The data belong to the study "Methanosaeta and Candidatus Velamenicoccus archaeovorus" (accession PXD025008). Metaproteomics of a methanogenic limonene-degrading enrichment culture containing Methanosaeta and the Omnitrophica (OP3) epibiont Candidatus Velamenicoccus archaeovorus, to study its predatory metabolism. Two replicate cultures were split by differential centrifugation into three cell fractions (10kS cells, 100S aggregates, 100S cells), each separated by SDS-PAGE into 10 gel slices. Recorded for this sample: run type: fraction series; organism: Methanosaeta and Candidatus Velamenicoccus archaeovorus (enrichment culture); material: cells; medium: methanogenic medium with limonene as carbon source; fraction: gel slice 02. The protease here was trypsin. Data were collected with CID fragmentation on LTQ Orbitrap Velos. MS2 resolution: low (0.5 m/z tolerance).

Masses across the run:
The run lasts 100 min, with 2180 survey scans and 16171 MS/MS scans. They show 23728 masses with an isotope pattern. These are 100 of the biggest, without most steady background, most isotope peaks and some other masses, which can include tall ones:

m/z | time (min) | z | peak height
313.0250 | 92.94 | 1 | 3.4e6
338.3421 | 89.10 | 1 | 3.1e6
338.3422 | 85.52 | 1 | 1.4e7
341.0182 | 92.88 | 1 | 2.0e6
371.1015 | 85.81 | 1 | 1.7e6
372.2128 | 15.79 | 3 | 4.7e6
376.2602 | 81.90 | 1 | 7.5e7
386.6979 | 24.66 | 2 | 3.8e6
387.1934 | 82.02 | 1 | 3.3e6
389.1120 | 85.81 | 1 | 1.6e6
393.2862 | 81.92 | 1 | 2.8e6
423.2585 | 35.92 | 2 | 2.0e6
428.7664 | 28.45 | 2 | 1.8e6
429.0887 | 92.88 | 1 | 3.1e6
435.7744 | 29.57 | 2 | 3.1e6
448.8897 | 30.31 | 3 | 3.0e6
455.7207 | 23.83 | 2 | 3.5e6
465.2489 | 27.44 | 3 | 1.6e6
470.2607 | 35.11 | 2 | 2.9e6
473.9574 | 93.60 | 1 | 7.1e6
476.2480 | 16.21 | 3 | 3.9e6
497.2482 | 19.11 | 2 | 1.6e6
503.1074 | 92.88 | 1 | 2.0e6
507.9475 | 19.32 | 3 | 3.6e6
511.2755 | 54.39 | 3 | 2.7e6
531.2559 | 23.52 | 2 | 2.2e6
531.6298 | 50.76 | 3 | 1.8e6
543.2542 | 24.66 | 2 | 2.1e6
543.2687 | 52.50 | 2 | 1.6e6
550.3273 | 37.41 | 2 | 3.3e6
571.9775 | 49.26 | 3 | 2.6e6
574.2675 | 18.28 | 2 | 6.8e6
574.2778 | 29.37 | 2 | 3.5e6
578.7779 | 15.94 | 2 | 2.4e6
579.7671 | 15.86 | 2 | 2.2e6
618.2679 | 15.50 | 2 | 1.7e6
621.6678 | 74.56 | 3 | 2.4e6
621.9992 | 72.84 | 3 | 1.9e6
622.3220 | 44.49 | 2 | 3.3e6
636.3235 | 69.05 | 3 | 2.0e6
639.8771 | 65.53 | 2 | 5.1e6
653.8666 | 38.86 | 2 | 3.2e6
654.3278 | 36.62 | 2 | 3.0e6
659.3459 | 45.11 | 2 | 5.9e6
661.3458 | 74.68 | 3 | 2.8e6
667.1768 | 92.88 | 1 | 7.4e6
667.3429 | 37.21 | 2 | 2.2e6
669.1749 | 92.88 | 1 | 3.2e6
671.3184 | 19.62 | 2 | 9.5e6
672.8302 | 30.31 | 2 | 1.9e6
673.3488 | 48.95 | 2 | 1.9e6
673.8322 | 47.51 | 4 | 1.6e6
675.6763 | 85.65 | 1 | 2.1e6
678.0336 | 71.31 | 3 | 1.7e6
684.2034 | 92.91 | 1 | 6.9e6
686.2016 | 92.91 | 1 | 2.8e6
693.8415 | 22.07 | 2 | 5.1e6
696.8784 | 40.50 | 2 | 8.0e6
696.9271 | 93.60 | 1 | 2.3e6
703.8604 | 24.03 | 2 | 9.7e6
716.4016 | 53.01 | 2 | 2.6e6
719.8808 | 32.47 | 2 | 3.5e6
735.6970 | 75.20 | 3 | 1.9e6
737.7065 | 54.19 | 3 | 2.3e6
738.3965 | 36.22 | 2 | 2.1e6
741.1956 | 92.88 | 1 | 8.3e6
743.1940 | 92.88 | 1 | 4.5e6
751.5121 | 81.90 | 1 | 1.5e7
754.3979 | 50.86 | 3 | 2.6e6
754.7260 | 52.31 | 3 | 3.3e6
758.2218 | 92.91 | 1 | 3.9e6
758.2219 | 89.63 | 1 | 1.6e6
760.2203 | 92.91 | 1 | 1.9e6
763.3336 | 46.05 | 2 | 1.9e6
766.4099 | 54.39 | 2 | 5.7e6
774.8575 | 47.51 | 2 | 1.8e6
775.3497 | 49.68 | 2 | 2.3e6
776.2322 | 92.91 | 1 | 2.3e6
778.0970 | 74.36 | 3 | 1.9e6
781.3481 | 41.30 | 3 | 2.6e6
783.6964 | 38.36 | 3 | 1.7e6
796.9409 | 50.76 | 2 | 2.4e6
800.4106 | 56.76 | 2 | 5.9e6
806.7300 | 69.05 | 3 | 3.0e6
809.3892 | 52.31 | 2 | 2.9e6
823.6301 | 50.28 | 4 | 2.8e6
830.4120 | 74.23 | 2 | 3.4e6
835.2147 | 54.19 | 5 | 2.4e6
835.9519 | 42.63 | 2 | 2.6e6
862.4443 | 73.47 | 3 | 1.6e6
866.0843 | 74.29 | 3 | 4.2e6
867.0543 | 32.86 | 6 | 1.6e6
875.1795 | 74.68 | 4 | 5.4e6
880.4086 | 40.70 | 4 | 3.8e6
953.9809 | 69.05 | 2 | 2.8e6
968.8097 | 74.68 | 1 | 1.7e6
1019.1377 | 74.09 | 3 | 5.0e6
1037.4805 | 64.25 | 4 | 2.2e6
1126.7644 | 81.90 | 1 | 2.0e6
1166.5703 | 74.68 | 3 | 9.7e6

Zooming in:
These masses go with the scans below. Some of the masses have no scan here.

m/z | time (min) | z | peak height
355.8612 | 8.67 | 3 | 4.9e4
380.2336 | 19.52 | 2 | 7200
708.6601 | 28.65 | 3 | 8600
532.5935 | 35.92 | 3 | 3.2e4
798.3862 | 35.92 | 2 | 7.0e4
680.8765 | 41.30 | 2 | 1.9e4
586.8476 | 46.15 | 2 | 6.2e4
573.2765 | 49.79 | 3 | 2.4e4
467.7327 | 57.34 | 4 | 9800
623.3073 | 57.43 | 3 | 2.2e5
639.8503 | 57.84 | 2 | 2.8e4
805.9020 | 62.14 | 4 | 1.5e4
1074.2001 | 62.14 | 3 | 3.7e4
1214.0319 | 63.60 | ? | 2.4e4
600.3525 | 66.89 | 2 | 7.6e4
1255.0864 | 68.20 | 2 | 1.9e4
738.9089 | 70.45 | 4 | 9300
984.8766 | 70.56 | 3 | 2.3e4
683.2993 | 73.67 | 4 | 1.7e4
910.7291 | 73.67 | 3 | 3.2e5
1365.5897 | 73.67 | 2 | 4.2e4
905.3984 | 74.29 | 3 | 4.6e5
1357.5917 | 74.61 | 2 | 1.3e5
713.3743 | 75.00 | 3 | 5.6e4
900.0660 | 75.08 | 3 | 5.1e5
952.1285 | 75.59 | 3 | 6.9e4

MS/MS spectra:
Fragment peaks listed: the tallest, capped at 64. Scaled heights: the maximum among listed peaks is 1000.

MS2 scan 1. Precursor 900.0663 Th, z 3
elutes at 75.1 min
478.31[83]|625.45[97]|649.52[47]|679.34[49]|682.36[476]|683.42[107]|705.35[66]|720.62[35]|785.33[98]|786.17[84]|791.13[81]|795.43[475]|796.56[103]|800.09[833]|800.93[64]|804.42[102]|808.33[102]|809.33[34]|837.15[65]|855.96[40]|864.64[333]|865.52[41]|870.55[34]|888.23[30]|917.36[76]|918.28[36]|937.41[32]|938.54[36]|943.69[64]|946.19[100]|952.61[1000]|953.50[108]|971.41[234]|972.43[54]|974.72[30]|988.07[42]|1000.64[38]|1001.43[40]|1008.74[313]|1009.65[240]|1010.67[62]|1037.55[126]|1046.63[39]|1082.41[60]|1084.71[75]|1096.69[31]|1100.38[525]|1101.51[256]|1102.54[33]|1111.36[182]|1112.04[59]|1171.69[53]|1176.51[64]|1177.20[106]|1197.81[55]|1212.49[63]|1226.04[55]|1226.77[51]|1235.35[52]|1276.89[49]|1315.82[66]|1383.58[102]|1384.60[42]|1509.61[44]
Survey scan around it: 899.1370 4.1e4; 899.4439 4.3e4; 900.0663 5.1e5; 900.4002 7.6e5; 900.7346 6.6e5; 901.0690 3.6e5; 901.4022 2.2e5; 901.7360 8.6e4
Match: VMADDFEYEPWGSYNVIGFMAEK
Confidence in the match: 0.99
Annotation: 478.31 y4, 625.45 y5, 679.34 b6, 682.36 y6, 683.42 y6 M+1, 791.13 y14-H2O 2+, 795.43 y7, 796.56 y7 M+1, 800.09 y14 2+, 808.33 b7, 809.33 b7 M+1, 864.64 y15 2+, 946.19 y16 2+, 952.61 b16 2+, 971.41 b8, 972.43 b8 M+1, 1008.74 y9 or b17 2+, 1037.55 b18 2+, 1082.41 b9-H2O, 1100.38 b9, 1101.51 b9 M+1, 1111.36 b19 2+, 1171.69 y10, 1176.51 b20 2+, 1383.58 b11, 1384.60 b11 M+1, 1509.61 b13-H2O

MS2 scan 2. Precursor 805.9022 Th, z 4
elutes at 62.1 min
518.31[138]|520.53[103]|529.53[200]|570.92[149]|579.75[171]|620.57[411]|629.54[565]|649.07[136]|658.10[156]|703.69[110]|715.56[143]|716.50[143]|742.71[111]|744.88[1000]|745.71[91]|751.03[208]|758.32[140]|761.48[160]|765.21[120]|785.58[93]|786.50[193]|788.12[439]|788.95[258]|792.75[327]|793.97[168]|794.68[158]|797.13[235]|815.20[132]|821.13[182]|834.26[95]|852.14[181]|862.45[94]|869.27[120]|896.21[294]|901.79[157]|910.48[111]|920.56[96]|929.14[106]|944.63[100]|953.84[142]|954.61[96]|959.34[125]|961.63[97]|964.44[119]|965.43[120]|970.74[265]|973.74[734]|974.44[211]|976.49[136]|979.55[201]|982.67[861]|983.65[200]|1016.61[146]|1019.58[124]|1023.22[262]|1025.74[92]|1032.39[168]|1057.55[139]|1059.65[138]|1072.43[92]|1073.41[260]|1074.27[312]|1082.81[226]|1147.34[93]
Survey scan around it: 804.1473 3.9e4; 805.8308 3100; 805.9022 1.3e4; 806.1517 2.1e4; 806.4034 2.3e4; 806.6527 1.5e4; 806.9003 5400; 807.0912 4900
Match: VTRPNGGDLFTVGDAENITWTNTGSVGNSLK
Confidence in the match: 0.99
Annotation: 518.31 y5, 629.54 b12 2+, 715.56 b14 2+, 751.03 b15 2+, 761.48 y8, 862.45 y9, 910.48 b9, 929.14 b18 2+, 976.49 y10, 979.55 b19 2+, 982.67 y19 2+, 1057.55 b10, 1072.43 b20 2+, 1082.81 y21 2+

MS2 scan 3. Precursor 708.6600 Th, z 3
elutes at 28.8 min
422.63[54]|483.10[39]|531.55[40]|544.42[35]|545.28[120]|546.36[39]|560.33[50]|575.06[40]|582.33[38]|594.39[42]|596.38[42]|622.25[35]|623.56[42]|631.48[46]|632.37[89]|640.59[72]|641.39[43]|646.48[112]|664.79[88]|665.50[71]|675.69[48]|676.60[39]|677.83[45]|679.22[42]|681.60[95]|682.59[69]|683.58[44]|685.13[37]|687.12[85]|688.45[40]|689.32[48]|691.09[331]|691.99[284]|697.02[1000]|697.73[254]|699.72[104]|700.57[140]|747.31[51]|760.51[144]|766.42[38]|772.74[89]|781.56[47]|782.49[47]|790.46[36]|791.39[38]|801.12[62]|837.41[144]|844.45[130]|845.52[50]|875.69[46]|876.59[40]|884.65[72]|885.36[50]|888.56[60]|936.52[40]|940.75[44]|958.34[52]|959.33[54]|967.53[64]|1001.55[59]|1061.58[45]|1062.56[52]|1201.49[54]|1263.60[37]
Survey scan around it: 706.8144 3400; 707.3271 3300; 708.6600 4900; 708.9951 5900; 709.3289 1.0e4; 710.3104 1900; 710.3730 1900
Match: ENITM(+15.99)REEM(+15.99)NPTTGIAER
Confidence in the match: 0.99
Annotation: 545.28 y5, 546.36 y5 M+1, 646.48 y6, 689.32 b11 2+, 747.31 y7, 760.51 y13 2+, 790.46 b13 2+, 844.45 y8, 845.52 y8 M+1, 884.65 y15 2+, 958.34 y9

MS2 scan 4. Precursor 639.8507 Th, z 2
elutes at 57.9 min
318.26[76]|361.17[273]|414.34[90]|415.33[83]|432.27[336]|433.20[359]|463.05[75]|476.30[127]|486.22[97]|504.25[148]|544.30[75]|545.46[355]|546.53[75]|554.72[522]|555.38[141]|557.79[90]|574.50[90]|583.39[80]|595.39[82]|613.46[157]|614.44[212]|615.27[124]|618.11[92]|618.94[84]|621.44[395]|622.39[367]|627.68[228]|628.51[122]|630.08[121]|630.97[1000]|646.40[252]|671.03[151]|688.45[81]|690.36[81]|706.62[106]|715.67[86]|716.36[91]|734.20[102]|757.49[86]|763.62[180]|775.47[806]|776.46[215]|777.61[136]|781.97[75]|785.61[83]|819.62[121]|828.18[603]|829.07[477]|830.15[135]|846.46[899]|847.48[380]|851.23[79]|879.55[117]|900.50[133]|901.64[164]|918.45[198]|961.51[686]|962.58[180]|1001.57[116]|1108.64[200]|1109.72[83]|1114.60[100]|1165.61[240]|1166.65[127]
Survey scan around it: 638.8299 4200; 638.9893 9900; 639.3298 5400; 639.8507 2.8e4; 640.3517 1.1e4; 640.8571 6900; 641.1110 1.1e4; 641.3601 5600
Match: LGFDAETLATIK
Confidence in the match: 0.99
Annotation: 318.26 b3, 361.17 y3, 432.27 y4, 433.20 b4, 476.30 a5, 486.22 b5-H2O, 504.25 b5, 545.46 y5, 546.53 y5 M+1, 554.72 y10 2+, 583.39 y11 2+, 630.97 prec-H2O 2+, 646.40 y6, 716.36 b7-H2O, 734.20 b7, 775.47 y7, 776.46 y7 M+1, 846.46 y8, 900.50 b9-H2O, 918.45 b9, 961.51 y9, 962.58 y9 M+1, 1001.57 b10-H2O, 1108.64 y10, 1109.72 y10 M+1, 1114.60 b11-H2O, 1165.61 y11, 1166.65 y11 M+1

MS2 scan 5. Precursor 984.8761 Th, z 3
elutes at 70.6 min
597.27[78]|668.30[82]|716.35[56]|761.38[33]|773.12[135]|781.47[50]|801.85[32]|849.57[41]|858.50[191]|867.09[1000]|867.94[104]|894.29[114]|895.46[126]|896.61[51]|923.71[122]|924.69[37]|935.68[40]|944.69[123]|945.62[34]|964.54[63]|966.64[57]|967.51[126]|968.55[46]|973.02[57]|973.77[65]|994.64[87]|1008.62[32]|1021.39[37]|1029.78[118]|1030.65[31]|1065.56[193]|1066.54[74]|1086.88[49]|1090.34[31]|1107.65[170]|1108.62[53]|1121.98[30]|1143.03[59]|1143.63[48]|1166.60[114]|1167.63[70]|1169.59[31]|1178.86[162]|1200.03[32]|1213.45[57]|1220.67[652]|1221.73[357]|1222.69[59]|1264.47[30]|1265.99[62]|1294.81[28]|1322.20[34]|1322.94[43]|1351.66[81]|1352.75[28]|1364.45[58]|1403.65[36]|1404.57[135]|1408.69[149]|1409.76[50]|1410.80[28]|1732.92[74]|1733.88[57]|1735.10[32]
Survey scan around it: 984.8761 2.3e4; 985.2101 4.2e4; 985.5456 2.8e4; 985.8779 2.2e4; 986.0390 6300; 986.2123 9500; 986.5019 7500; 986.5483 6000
Match: IIAQERPDALLPNLGGQTGLNLASSLYK
Confidence in the match: 0.99
Annotation: 597.27 y5, 668.30 y6, 716.35 b13 2+, 761.38 y15 2+, 773.12 b14 2+, 781.47 y7, 867.09 y17 2+, 894.29 b17 2+, 895.46 y8, 896.61 y8 M+1, 923.71 y18 2+, 944.69 b18 2+, 973.02 b19 2+, 994.64 b9, 1008.62 y9, 1029.78 b20 2+, 1065.56 y10, 1066.54 y10 M+1, 1107.65 b10, 1108.62 b10 M+1, 1143.03 b22 2+, 1166.60 y11, 1167.63 y11 M+1, 1169.59 b23-H2O 2+, 1178.86 b23 2+, 1220.67 b11, 1221.73 b11 M+1, 1294.81 y12, 1322.20 b26 2+, 1351.66 y13, 1352.75 y13 M+1, 1408.69 y14, 1409.76 y14 M+1, 1732.92 y17, 1733.88 y17 M+1

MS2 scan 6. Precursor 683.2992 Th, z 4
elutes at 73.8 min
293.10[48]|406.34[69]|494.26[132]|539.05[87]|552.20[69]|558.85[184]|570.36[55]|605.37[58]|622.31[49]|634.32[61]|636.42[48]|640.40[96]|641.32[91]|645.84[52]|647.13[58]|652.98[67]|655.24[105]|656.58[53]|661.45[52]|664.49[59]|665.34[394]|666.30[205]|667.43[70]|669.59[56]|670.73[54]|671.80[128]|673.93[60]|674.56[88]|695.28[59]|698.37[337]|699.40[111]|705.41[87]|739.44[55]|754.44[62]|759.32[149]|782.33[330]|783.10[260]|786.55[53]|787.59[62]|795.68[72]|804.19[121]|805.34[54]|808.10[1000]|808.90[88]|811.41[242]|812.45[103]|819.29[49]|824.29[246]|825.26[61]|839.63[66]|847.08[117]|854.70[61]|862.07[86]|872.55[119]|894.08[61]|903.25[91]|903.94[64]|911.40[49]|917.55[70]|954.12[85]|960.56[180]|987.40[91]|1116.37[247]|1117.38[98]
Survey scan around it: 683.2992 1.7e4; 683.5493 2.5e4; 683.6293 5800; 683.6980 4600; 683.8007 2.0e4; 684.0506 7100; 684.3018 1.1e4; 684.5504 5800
Match: VM(+15.99)ADDFEYEPWGSYNVIGFM(+15.99)AEK
Confidence in the match: 0.90
Annotation: 406.34 y7 2+, 494.26 y4, 558.85 b9 2+, 641.32 y5, 695.28 b6, 698.37 y6, 699.40 y6 M+1, 759.32 y13 2+, 808.10 y14 2+, 811.41 y7, 812.45 y7 M+1, 824.29 b7, 825.26 b7 M+1, 872.55 y15 2+, 954.12 y16 2+, 960.56 b16 2+, 987.40 b8, 1116.37 b9, 1117.38 b9 M+1

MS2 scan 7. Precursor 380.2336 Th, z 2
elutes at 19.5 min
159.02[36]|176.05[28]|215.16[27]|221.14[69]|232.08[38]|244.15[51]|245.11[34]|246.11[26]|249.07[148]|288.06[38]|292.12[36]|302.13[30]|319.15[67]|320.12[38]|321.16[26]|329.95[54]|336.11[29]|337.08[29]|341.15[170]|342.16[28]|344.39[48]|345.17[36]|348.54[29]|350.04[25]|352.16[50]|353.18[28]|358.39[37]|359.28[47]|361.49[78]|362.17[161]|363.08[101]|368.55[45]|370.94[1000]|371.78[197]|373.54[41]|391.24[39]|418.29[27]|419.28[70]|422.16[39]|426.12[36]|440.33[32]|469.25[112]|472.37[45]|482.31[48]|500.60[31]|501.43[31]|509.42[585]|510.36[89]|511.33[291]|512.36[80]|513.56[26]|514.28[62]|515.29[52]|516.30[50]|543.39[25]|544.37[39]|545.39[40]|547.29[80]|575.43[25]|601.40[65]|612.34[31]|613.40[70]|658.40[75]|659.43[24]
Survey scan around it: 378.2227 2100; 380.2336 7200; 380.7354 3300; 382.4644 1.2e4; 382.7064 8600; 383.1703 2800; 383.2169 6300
Match: TGEIIVK
Confidence in the match: 0.98
Annotation: 159.02 b2, 288.06 b3, 341.15 y3-H2O, 359.28 y3, 370.94 prec-H2O 2+, 472.37 y4, 514.28 b5, 601.40 y5, 613.40 b6, 658.40 y6, 659.43 y6 M+1

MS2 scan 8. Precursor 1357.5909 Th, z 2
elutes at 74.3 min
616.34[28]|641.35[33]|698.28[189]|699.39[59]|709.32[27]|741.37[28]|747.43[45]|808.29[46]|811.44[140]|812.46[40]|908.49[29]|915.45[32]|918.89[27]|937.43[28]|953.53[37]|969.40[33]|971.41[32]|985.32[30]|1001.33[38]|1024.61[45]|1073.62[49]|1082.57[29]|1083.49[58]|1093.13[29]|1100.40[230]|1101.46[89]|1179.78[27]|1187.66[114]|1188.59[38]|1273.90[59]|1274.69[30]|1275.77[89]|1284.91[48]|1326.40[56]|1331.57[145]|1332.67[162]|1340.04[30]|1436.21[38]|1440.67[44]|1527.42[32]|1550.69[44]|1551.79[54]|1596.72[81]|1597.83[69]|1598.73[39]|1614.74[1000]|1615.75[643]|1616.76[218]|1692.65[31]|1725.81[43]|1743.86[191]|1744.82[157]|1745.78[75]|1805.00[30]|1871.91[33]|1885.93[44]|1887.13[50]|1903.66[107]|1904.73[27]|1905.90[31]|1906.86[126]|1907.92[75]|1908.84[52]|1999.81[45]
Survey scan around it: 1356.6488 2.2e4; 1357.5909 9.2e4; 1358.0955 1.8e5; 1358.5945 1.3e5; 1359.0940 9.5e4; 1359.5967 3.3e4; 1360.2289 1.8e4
Compared with scan 6, the neutral mass is about 16.00 Da lighter. Recurring here: that scan's y5, y6 and y7. Moved by the same mass: that scan's b7 to 808.29, b8 to 971.41, b9 to 1100.40.
Match: VMADDFEYEPWGSYNVIGFM(+15.99)AEK
Confidence in the match: 0.99
Annotation: 641.35 y5, 698.28 y6, 699.39 y6 M+1, 808.29 b7, 811.44 y7, 812.46 y7 M+1, 971.41 b8, 1024.61 y9, 1100.40 b9, 1101.46 b9 M+1, 1187.66 y10, 1188.59 y10 M+1, 1331.57 y12, 1440.67 b12, 1596.72 y14-H2O, 1597.83 y14-H2O M+1, 1614.74 y14, 1615.75 y14 M+1, 1725.81 y15-H2O, 1743.86 y15, 1744.82 y15 M+1, 1903.66 b16, 1904.73 b16 M+1, 1906.86 y16, 1907.92 y16 M+1, 1999.81 b17-NH3

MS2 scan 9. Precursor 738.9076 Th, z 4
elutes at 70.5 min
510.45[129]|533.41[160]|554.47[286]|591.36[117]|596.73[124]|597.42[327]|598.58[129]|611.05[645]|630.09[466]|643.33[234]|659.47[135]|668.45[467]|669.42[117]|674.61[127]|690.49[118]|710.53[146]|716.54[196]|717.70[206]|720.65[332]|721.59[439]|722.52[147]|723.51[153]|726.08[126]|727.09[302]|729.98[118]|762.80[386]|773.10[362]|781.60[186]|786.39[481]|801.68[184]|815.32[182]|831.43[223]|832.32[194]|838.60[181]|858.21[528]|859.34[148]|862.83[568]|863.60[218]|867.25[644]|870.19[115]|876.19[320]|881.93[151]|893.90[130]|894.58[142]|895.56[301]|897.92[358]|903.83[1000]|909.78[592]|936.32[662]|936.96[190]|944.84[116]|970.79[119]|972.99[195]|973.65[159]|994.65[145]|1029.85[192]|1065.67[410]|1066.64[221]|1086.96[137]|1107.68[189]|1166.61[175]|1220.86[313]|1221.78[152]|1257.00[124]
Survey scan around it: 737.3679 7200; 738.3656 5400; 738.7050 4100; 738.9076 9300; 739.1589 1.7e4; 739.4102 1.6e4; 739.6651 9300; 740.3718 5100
The same neutral mass as scan 5, at another charge and at about the same time. The peaks in common include scan 5's b20 2+, y5, y6, y7, y8, y10, y11 and y17 2+.
Match: IIAQERPDALLPNLGGQTGLNLASSLYK
Confidence in the match: 0.99
Annotation: 510.45 y4, 533.41 y10 2+, 554.47 b10 2+, 597.42 y5, 598.58 y5 M+1, 611.05 b11 2+, 659.47 b12 2+, 668.45 y6, 669.42 y6 M+1, 716.54 b13 2+, 773.10 b14 2+, 781.60 y7, 801.68 b15 2+, 867.25 y17 2+, 895.56 y8, 909.78 y26 3+, 944.84 b18 2+, 994.65 b9, 1029.85 b20 2+, 1065.67 y10, 1066.64 y10 M+1, 1086.96 b21 2+, 1107.68 b10, 1166.61 y11, 1220.86 b11, 1221.78 b11 M+1

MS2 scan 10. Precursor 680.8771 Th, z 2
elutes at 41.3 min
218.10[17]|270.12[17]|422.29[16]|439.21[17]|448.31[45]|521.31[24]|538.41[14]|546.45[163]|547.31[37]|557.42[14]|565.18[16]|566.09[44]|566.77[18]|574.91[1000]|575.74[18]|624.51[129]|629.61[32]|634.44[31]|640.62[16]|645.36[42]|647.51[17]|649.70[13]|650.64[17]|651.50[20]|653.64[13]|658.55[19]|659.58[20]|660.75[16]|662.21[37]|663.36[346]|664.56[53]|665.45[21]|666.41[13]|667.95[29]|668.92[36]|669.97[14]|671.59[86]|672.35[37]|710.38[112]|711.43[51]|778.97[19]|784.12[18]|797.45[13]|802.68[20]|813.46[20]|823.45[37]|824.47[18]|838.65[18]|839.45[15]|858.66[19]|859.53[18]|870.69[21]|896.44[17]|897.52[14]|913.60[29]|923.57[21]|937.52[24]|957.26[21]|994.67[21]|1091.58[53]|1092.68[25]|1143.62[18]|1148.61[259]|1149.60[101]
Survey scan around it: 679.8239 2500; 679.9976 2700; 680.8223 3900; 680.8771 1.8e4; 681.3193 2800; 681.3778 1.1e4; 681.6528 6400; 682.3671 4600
Match: IVGPGNLYVTEAK
Confidence in the match: 0.99
Annotation: 448.31 y4, 521.31 b6-NH3, 546.45 y10 2+, 547.31 y5, 574.91 y11 2+, 624.51 y12 2+, 634.44 b7-NH3, 671.59 prec-H2O 2+, 710.38 y6, 711.43 y6 M+1, 823.45 y7, 824.47 y7 M+1, 913.60 b9, 937.52 y8, 994.67 y9, 1091.58 y10, 1092.68 y10 M+1, 1148.61 y11, 1149.60 y11 M+1

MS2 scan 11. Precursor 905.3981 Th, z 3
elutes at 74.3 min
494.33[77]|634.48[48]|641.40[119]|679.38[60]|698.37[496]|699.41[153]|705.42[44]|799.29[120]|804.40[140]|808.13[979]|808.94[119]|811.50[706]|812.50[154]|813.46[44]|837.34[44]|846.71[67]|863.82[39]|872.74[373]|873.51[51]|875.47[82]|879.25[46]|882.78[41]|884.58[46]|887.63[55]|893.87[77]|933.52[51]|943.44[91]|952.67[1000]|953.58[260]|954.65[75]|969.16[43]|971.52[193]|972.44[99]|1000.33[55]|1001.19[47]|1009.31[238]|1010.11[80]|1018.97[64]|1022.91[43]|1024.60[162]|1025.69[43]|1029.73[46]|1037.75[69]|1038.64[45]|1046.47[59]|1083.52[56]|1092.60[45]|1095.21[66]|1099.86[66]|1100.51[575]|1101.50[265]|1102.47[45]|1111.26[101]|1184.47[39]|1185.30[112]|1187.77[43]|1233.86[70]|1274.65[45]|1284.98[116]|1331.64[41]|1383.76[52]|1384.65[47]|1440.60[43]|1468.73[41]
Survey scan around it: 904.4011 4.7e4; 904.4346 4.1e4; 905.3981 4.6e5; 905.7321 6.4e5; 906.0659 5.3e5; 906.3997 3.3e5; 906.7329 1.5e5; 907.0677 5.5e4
Same neutral mass as scan 8, at another charge and at about the same time. Shared peaks include scan 8's b9, b12, y5, y6, y7, y9, y10 and y12.
Match: VMADDFEYEPWGSYNVIGFM(+15.99)AEK
Confidence in the match: 0.99
Annotation: 494.33 y4, 641.40 y5, 679.38 b6, 698.37 y6, 699.41 y6 M+1, 808.13 y14 2+, 811.50 y7, 812.50 y7 M+1, 872.74 y15 2+, 943.44 a8 or b16-H2O 2+, 952.67 b16 2+, 971.52 b8, 972.44 b8 M+1, 1009.31 b17 2+, 1024.60 y9, 1025.69 y9 M+1, 1100.51 b9, 1101.50 b9 M+1, 1111.26 b19 2+, 1187.77 y10, 1274.65 y11, 1284.98 b22 2+, 1331.64 y12, 1383.76 b11, 1384.65 b11 M+1, 1440.60 b12

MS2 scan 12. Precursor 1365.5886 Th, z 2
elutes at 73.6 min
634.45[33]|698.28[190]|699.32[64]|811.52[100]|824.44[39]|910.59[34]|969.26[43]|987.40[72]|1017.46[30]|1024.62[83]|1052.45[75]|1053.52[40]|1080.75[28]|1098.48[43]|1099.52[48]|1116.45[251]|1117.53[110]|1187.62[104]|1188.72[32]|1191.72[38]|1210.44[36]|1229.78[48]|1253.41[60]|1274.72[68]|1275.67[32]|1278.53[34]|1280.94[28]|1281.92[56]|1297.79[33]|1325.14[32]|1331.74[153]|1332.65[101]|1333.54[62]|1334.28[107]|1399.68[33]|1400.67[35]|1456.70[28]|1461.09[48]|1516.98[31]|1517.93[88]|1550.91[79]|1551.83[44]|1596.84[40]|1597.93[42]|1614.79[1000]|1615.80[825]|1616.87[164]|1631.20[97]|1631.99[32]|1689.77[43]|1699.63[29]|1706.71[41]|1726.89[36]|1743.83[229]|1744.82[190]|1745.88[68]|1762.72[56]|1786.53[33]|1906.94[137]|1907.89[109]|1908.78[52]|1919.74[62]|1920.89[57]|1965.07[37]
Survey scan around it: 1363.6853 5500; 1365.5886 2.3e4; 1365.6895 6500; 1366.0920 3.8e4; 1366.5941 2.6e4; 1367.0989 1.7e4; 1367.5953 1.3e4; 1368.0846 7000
The same neutral mass as scan 6, in a different charge state and at about the same time. The peaks in common include scan 6's b7, b8, b9, y6 and y7.
Match: VM(+15.99)ADDFEYEPWGSYNVIGFM(+15.99)AEK
Confidence in the match: 0.99
Annotation: 698.28 y6, 699.32 y6 M+1, 811.52 y7, 824.44 b7, 910.59 y8, 969.26 b8-H2O, 987.40 b8, 1024.62 y9, 1098.48 b9-H2O, 1116.45 b9, 1117.53 b9 M+1, 1187.62 y10, 1188.72 y10 M+1, 1274.72 y11, 1275.67 y11 M+1, 1331.74 y12, 1332.65 y12 M+1, 1399.68 b11, 1400.67 b11 M+1, 1456.70 b12, 1517.93 y13, 1596.84 y14-H2O, 1597.93 y14-H2O M+1, 1614.79 y14, 1615.80 y14 M+1, 1706.71 b14, 1726.89 y15-NH3, 1743.83 y15, 1744.82 y15 M+1, 1906.94 y16, 1907.89 y16 M+1, 1919.74 b16, 1920.89 b16 M+1

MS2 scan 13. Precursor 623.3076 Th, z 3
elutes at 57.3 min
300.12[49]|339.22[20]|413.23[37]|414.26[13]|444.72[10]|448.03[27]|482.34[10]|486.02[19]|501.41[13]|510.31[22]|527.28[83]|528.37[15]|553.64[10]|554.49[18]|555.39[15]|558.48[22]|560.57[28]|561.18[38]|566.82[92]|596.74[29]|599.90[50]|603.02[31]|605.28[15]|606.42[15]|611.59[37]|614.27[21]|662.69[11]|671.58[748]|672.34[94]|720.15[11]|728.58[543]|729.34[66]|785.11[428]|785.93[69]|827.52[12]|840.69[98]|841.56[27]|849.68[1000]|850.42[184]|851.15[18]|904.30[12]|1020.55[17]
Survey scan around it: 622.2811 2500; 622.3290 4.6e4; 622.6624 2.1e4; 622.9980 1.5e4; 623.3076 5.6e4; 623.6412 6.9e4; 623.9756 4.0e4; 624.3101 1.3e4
Match: AVELNPENIDFHWQR
Confidence in the match: 0.99
Annotation: 300.12 b3, 413.23 b4, 414.26 b4 M+1, 448.03 y10 3+, 510.31 b5-NH3, 527.28 b5, 528.37 b5 M+1, 558.48 y8 2+, 566.82 y13 3+, 599.90 y14 3+, 671.58 y10 2+, 728.58 y11 2+, 785.11 y12 2+, 840.69 y13-H2O 2+, 849.68 y13 2+, 850.42 b8-NH3

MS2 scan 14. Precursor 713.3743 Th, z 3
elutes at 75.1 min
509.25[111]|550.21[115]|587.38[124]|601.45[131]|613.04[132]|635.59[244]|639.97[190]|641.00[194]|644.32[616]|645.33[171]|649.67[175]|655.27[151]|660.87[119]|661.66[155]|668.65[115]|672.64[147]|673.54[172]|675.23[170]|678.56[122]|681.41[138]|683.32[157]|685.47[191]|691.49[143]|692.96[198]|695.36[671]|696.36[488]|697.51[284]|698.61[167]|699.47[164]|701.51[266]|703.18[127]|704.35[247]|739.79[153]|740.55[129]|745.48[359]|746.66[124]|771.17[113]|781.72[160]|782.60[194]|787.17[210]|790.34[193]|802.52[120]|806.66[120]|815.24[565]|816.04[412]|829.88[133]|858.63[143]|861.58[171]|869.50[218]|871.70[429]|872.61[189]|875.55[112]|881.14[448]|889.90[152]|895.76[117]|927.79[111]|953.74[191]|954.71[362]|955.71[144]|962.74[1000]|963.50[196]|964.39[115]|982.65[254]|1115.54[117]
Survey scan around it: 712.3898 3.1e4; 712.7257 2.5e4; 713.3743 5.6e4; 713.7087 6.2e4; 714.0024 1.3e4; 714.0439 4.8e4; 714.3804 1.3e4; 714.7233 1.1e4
Match: DVYMGFGVLGGAIITGQVQGR
Confidence in the match: 0.99
Annotation: 509.25 b4, 587.38 y5, 635.59 y13 2+, 641.00 b13 2+, 644.32 y6, 645.33 y6 M+1, 695.36 b6-H2O, 745.48 y7, 746.66 y7 M+1, 787.17 y16 2+, 815.24 y17 2+, 858.63 y8, 869.50 b8, 881.14 y18 2+, 962.74 y19 2+, 982.65 b9 or b20 2+

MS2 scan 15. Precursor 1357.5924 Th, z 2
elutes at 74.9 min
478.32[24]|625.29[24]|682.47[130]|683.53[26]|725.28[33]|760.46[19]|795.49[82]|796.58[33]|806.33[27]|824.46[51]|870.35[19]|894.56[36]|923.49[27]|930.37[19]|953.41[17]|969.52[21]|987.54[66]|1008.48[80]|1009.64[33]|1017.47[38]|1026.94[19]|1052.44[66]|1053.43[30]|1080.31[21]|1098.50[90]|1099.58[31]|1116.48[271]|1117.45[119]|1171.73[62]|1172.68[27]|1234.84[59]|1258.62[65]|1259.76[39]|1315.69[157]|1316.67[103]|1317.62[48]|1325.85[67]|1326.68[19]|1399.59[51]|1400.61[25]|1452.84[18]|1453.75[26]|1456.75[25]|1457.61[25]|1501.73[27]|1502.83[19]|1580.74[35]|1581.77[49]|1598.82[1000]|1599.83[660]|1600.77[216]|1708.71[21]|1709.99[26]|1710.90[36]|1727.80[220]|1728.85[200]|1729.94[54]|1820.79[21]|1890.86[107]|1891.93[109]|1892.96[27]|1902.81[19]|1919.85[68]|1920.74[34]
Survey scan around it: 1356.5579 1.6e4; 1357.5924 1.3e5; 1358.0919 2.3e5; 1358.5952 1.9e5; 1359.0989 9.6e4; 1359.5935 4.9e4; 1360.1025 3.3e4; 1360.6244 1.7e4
Relative to scan 12, the neutral mass is about 15.99 Da lighter. Shared peaks include scan 12's b7, b8, b9, b11, b12 and b16. Shifted by that mass: scan 12's y6 to 682.47, y7 to 795.49, y8 to 894.56, y9 to 1008.48, y10 to 1171.73.
Match: VM(+15.99)ADDFEYEPWGSYNVIGFMAEK
Confidence in the match: 0.99
Annotation: 478.32 y4, 625.29 y5, 682.47 y6, 683.53 y6 M+1, 795.49 y7, 796.58 y7 M+1, 806.33 b7-H2O, 824.46 b7, 894.56 y8, 969.52 b8-H2O, 987.54 b8, 1008.48 y9, 1009.64 y9 M+1, 1098.50 b9-H2O, 1099.58 b9-H2O M+1, 1116.48 b9, 1117.45 b9 M+1, 1171.73 y10, 1172.68 y10 M+1, 1234.84 y21 2+, 1258.62 y11, 1259.76 y11 M+1, 1315.69 y12, 1316.67 y12 M+1, 1399.59 b11, 1400.61 b11 M+1, 1456.75 b12, 1457.61 b12 M+1, 1501.73 y13, 1502.83 y13 M+1, 1580.74 y14-H2O, 1581.77 y14-NH3, 1598.82 y14, 1599.83 y14 M+1, 1709.99 y15-H2O, 1710.90 y15-NH3, 1727.80 y15, 1728.85 y15 M+1, 1820.79 b15, 1890.86 y16, 1891.93 y16 M+1, 1902.81 b16-NH3, 1919.85 b16, 1920.74 b16 M+1

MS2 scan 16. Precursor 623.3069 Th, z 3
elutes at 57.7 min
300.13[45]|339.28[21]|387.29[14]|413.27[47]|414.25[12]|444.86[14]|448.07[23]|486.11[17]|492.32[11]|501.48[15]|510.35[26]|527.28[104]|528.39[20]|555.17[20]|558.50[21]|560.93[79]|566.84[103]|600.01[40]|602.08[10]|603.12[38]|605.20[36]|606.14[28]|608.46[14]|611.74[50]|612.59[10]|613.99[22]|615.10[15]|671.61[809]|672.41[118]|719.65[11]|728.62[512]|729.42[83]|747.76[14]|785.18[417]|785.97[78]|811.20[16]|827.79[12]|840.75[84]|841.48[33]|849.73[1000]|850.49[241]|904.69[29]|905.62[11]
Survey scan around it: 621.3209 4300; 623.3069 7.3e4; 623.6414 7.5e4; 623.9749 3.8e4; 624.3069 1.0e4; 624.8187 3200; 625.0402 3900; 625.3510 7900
Same precursor as scan 13 and at about the same time. The peaks in common include that scan's b5, y8 2+, y10 2+, y10 3+, y11 2+, y12 2+, y13 2+ and y13 3+.
Match: AVELNPENIDFHWQR
Confidence in the match: 0.99
Annotation: 300.13 b3, 413.27 b4, 414.25 b4 M+1, 448.07 y10 3+, 510.35 b5-NH3, 527.28 b5, 528.39 b5 M+1, 558.50 y8 2+, 566.84 y13 3+, 671.61 y10 2+, 728.62 y11 2+, 785.18 y12 2+, 840.75 y13-H2O 2+ or y13-NH3 2+, 849.73 y13 2+

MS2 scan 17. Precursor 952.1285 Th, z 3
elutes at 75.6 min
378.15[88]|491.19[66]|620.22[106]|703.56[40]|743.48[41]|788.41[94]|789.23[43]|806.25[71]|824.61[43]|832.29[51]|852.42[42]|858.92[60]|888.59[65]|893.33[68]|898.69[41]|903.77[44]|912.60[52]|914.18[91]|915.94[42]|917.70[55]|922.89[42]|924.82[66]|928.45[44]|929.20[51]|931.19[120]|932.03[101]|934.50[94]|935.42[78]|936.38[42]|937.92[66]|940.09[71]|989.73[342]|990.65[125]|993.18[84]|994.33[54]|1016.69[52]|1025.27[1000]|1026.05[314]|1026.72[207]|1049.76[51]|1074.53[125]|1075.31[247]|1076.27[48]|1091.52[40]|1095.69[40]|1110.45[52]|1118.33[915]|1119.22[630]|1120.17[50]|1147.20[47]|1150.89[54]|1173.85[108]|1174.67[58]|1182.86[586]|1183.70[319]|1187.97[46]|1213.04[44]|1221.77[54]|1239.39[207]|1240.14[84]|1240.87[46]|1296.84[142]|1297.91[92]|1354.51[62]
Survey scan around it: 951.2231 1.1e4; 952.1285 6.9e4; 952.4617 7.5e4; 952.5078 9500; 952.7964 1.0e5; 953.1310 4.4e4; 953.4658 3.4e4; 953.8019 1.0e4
Match: M(+15.99)DDLESVASDLSAVLGSVSPIKDM(+15.99)QSK
Confidence in the match: 0.99
Annotation: 378.15 b3, 620.22 b5, 703.56 y13 2+, 788.41 y15 2+ or b7-H2O, 806.25 b7, 888.59 y17 2+, 989.73 y19 2+, 1025.27 y20 2+, 1074.53 y21 2+, 1118.33 y22 2+, 1173.85 b23 2+ or y23-H2O 2+, 1182.86 y23 2+, 1239.39 y24 2+, 1296.84 y25 2+

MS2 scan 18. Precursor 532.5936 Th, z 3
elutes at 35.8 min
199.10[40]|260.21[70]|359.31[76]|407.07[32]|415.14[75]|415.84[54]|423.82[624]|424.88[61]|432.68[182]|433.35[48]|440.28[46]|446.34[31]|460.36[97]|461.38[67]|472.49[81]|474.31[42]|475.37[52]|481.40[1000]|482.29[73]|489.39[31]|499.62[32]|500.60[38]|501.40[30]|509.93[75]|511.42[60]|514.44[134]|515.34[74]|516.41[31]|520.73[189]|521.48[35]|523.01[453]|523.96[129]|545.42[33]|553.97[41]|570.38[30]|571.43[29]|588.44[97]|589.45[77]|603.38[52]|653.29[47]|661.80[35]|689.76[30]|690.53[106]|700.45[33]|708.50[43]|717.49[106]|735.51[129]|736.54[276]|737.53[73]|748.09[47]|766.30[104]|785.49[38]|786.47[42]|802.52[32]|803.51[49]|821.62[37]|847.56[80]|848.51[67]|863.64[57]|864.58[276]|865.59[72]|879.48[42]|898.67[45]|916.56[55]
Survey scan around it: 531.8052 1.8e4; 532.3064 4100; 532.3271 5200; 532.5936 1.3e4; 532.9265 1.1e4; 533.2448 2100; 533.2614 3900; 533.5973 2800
Match: SGESEYLINNNTVR
Confidence in the match: 0.90
Annotation: 415.84 y7 2+, 472.49 y8 2+, 489.39 y4, 603.38 y5, 717.49 y6, 766.30 b7, 879.48 b8

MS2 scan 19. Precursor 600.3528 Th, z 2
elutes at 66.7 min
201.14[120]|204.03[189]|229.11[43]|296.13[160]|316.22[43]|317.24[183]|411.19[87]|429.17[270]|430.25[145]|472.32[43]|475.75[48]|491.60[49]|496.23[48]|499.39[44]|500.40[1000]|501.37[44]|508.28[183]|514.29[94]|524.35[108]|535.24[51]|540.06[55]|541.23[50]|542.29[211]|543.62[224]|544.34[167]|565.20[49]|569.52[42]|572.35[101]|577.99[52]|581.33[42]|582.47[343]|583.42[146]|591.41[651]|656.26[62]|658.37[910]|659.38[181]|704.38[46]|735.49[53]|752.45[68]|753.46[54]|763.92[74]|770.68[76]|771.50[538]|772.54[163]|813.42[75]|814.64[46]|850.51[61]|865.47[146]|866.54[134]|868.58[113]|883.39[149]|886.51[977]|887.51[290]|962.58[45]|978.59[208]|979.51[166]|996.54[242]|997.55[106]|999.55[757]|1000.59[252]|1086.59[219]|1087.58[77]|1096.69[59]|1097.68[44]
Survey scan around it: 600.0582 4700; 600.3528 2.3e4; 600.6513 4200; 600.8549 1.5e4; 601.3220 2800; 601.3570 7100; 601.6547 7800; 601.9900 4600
Match: LSLDINNLLGK
Confidence in the match: 0.99
Annotation: 201.14 b2, 204.03 y2, 296.13 b3-H2O, 317.24 y3, 411.19 b4-H2O, 429.17 b4, 430.25 y4, 500.40 y9 2+, 514.29 a5, 524.35 b5-H2O, 542.29 b5, 544.34 y5, 591.41 prec-H2O 2+, 656.26 b6, 658.37 y6, 659.38 y6 M+1, 752.45 b7-H2O, 771.50 y7, 772.54 y7 M+1, 865.47 b8-H2O, 883.39 b8, 886.51 y8, 887.51 y8 M+1, 978.59 b9-H2O, 996.54 b9, 997.55 b9 M+1, 999.55 y9, 1000.59 y9 M+1, 1086.59 y10, 1087.58 y10 M+1

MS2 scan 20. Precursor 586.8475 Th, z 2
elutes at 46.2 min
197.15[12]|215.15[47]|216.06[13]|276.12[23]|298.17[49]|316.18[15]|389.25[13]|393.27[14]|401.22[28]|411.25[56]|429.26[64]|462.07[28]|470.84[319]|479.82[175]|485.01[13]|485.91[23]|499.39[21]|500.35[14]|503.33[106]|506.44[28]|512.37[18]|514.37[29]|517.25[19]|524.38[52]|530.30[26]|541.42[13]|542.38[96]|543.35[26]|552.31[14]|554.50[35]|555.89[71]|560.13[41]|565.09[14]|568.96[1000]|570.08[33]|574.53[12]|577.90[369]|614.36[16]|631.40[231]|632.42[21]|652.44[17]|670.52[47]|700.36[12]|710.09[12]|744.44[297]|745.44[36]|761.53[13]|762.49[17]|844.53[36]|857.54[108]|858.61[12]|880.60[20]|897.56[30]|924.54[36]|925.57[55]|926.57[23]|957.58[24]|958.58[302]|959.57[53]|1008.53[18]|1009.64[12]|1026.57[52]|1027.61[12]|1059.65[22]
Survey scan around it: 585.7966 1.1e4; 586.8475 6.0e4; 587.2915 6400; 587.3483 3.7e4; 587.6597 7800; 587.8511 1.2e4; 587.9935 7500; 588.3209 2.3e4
Match: LTTLIQNLEK
Confidence in the match: 0.99
Annotation: 215.15 b2, 276.12 y2, 298.17 b3-H2O, 389.25 y3, 401.22 a4, 411.25 b4-H2O, 429.26 b4, 470.84 y8-H2O 2+, 479.82 y8 2+, 503.33 y4, 514.37 a5, 524.38 b5-H2O, 530.30 y9 2+, 542.38 b5, 543.35 b5 M+1, 577.90 prec-H2O 2+, 631.40 y5, 632.42 y5 M+1, 670.52 b6, 744.44 y6, 745.44 y6 M+1, 857.54 y7, 858.61 y7 M+1, 880.60 b8-NH3, 897.56 b8, 958.58 y8, 959.57 y8 M+1, 1026.57 b9, 1027.61 b9 M+1, 1059.65 y9

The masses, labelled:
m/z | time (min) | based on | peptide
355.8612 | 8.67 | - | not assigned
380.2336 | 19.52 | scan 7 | TGEIIVK
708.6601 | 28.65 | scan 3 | ENITM(+15.99)REEM(+15.99)NPTTGIAER
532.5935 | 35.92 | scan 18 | SGESEYLINNNTVR
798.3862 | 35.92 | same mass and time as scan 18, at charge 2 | SGESEYLINNNTVR
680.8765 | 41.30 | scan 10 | IVGPGNLYVTEAK
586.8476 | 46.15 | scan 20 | LTTLIQNLEK
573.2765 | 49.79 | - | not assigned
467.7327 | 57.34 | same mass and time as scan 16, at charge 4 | AVELNPENIDFHWQR
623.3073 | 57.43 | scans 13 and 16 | AVELNPENIDFHWQR
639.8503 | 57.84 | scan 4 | LGFDAETLATIK
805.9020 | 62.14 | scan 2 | VTRPNGGDLFTVGDAENITWTNTGSVGNSLK
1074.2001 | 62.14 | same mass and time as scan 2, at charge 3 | VTRPNGGDLFTVGDAENITWTNTGSVGNSLK
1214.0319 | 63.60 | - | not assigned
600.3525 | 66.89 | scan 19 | LSLDINNLLGK
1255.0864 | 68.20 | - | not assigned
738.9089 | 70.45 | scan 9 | IIAQERPDALLPNLGGQTGLNLASSLYK
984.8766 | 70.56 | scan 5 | IIAQERPDALLPNLGGQTGLNLASSLYK
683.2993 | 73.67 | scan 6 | VM(+15.99)ADDFEYEPWGSYNVIGFM(+15.99)AEK
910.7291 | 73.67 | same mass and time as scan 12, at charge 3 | VM(+15.99)ADDFEYEPWGSYNVIGFM(+15.99)AEK
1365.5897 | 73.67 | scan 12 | VM(+15.99)ADDFEYEPWGSYNVIGFM(+15.99)AEK
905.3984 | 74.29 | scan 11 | VMADDFEYEPWGSYNVIGFM(+15.99)AEK
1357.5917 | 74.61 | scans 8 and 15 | VM(+15.99)ADDFEYEPWGSYNVIGFMAEK
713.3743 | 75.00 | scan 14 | DVYMGFGVLGGAIITGQVQGR
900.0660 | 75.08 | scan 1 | VMADDFEYEPWGSYNVIGFMAEK
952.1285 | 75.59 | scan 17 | M(+15.99)DDLESVASDLSAVLGSVSPIKDM(+15.99)QSK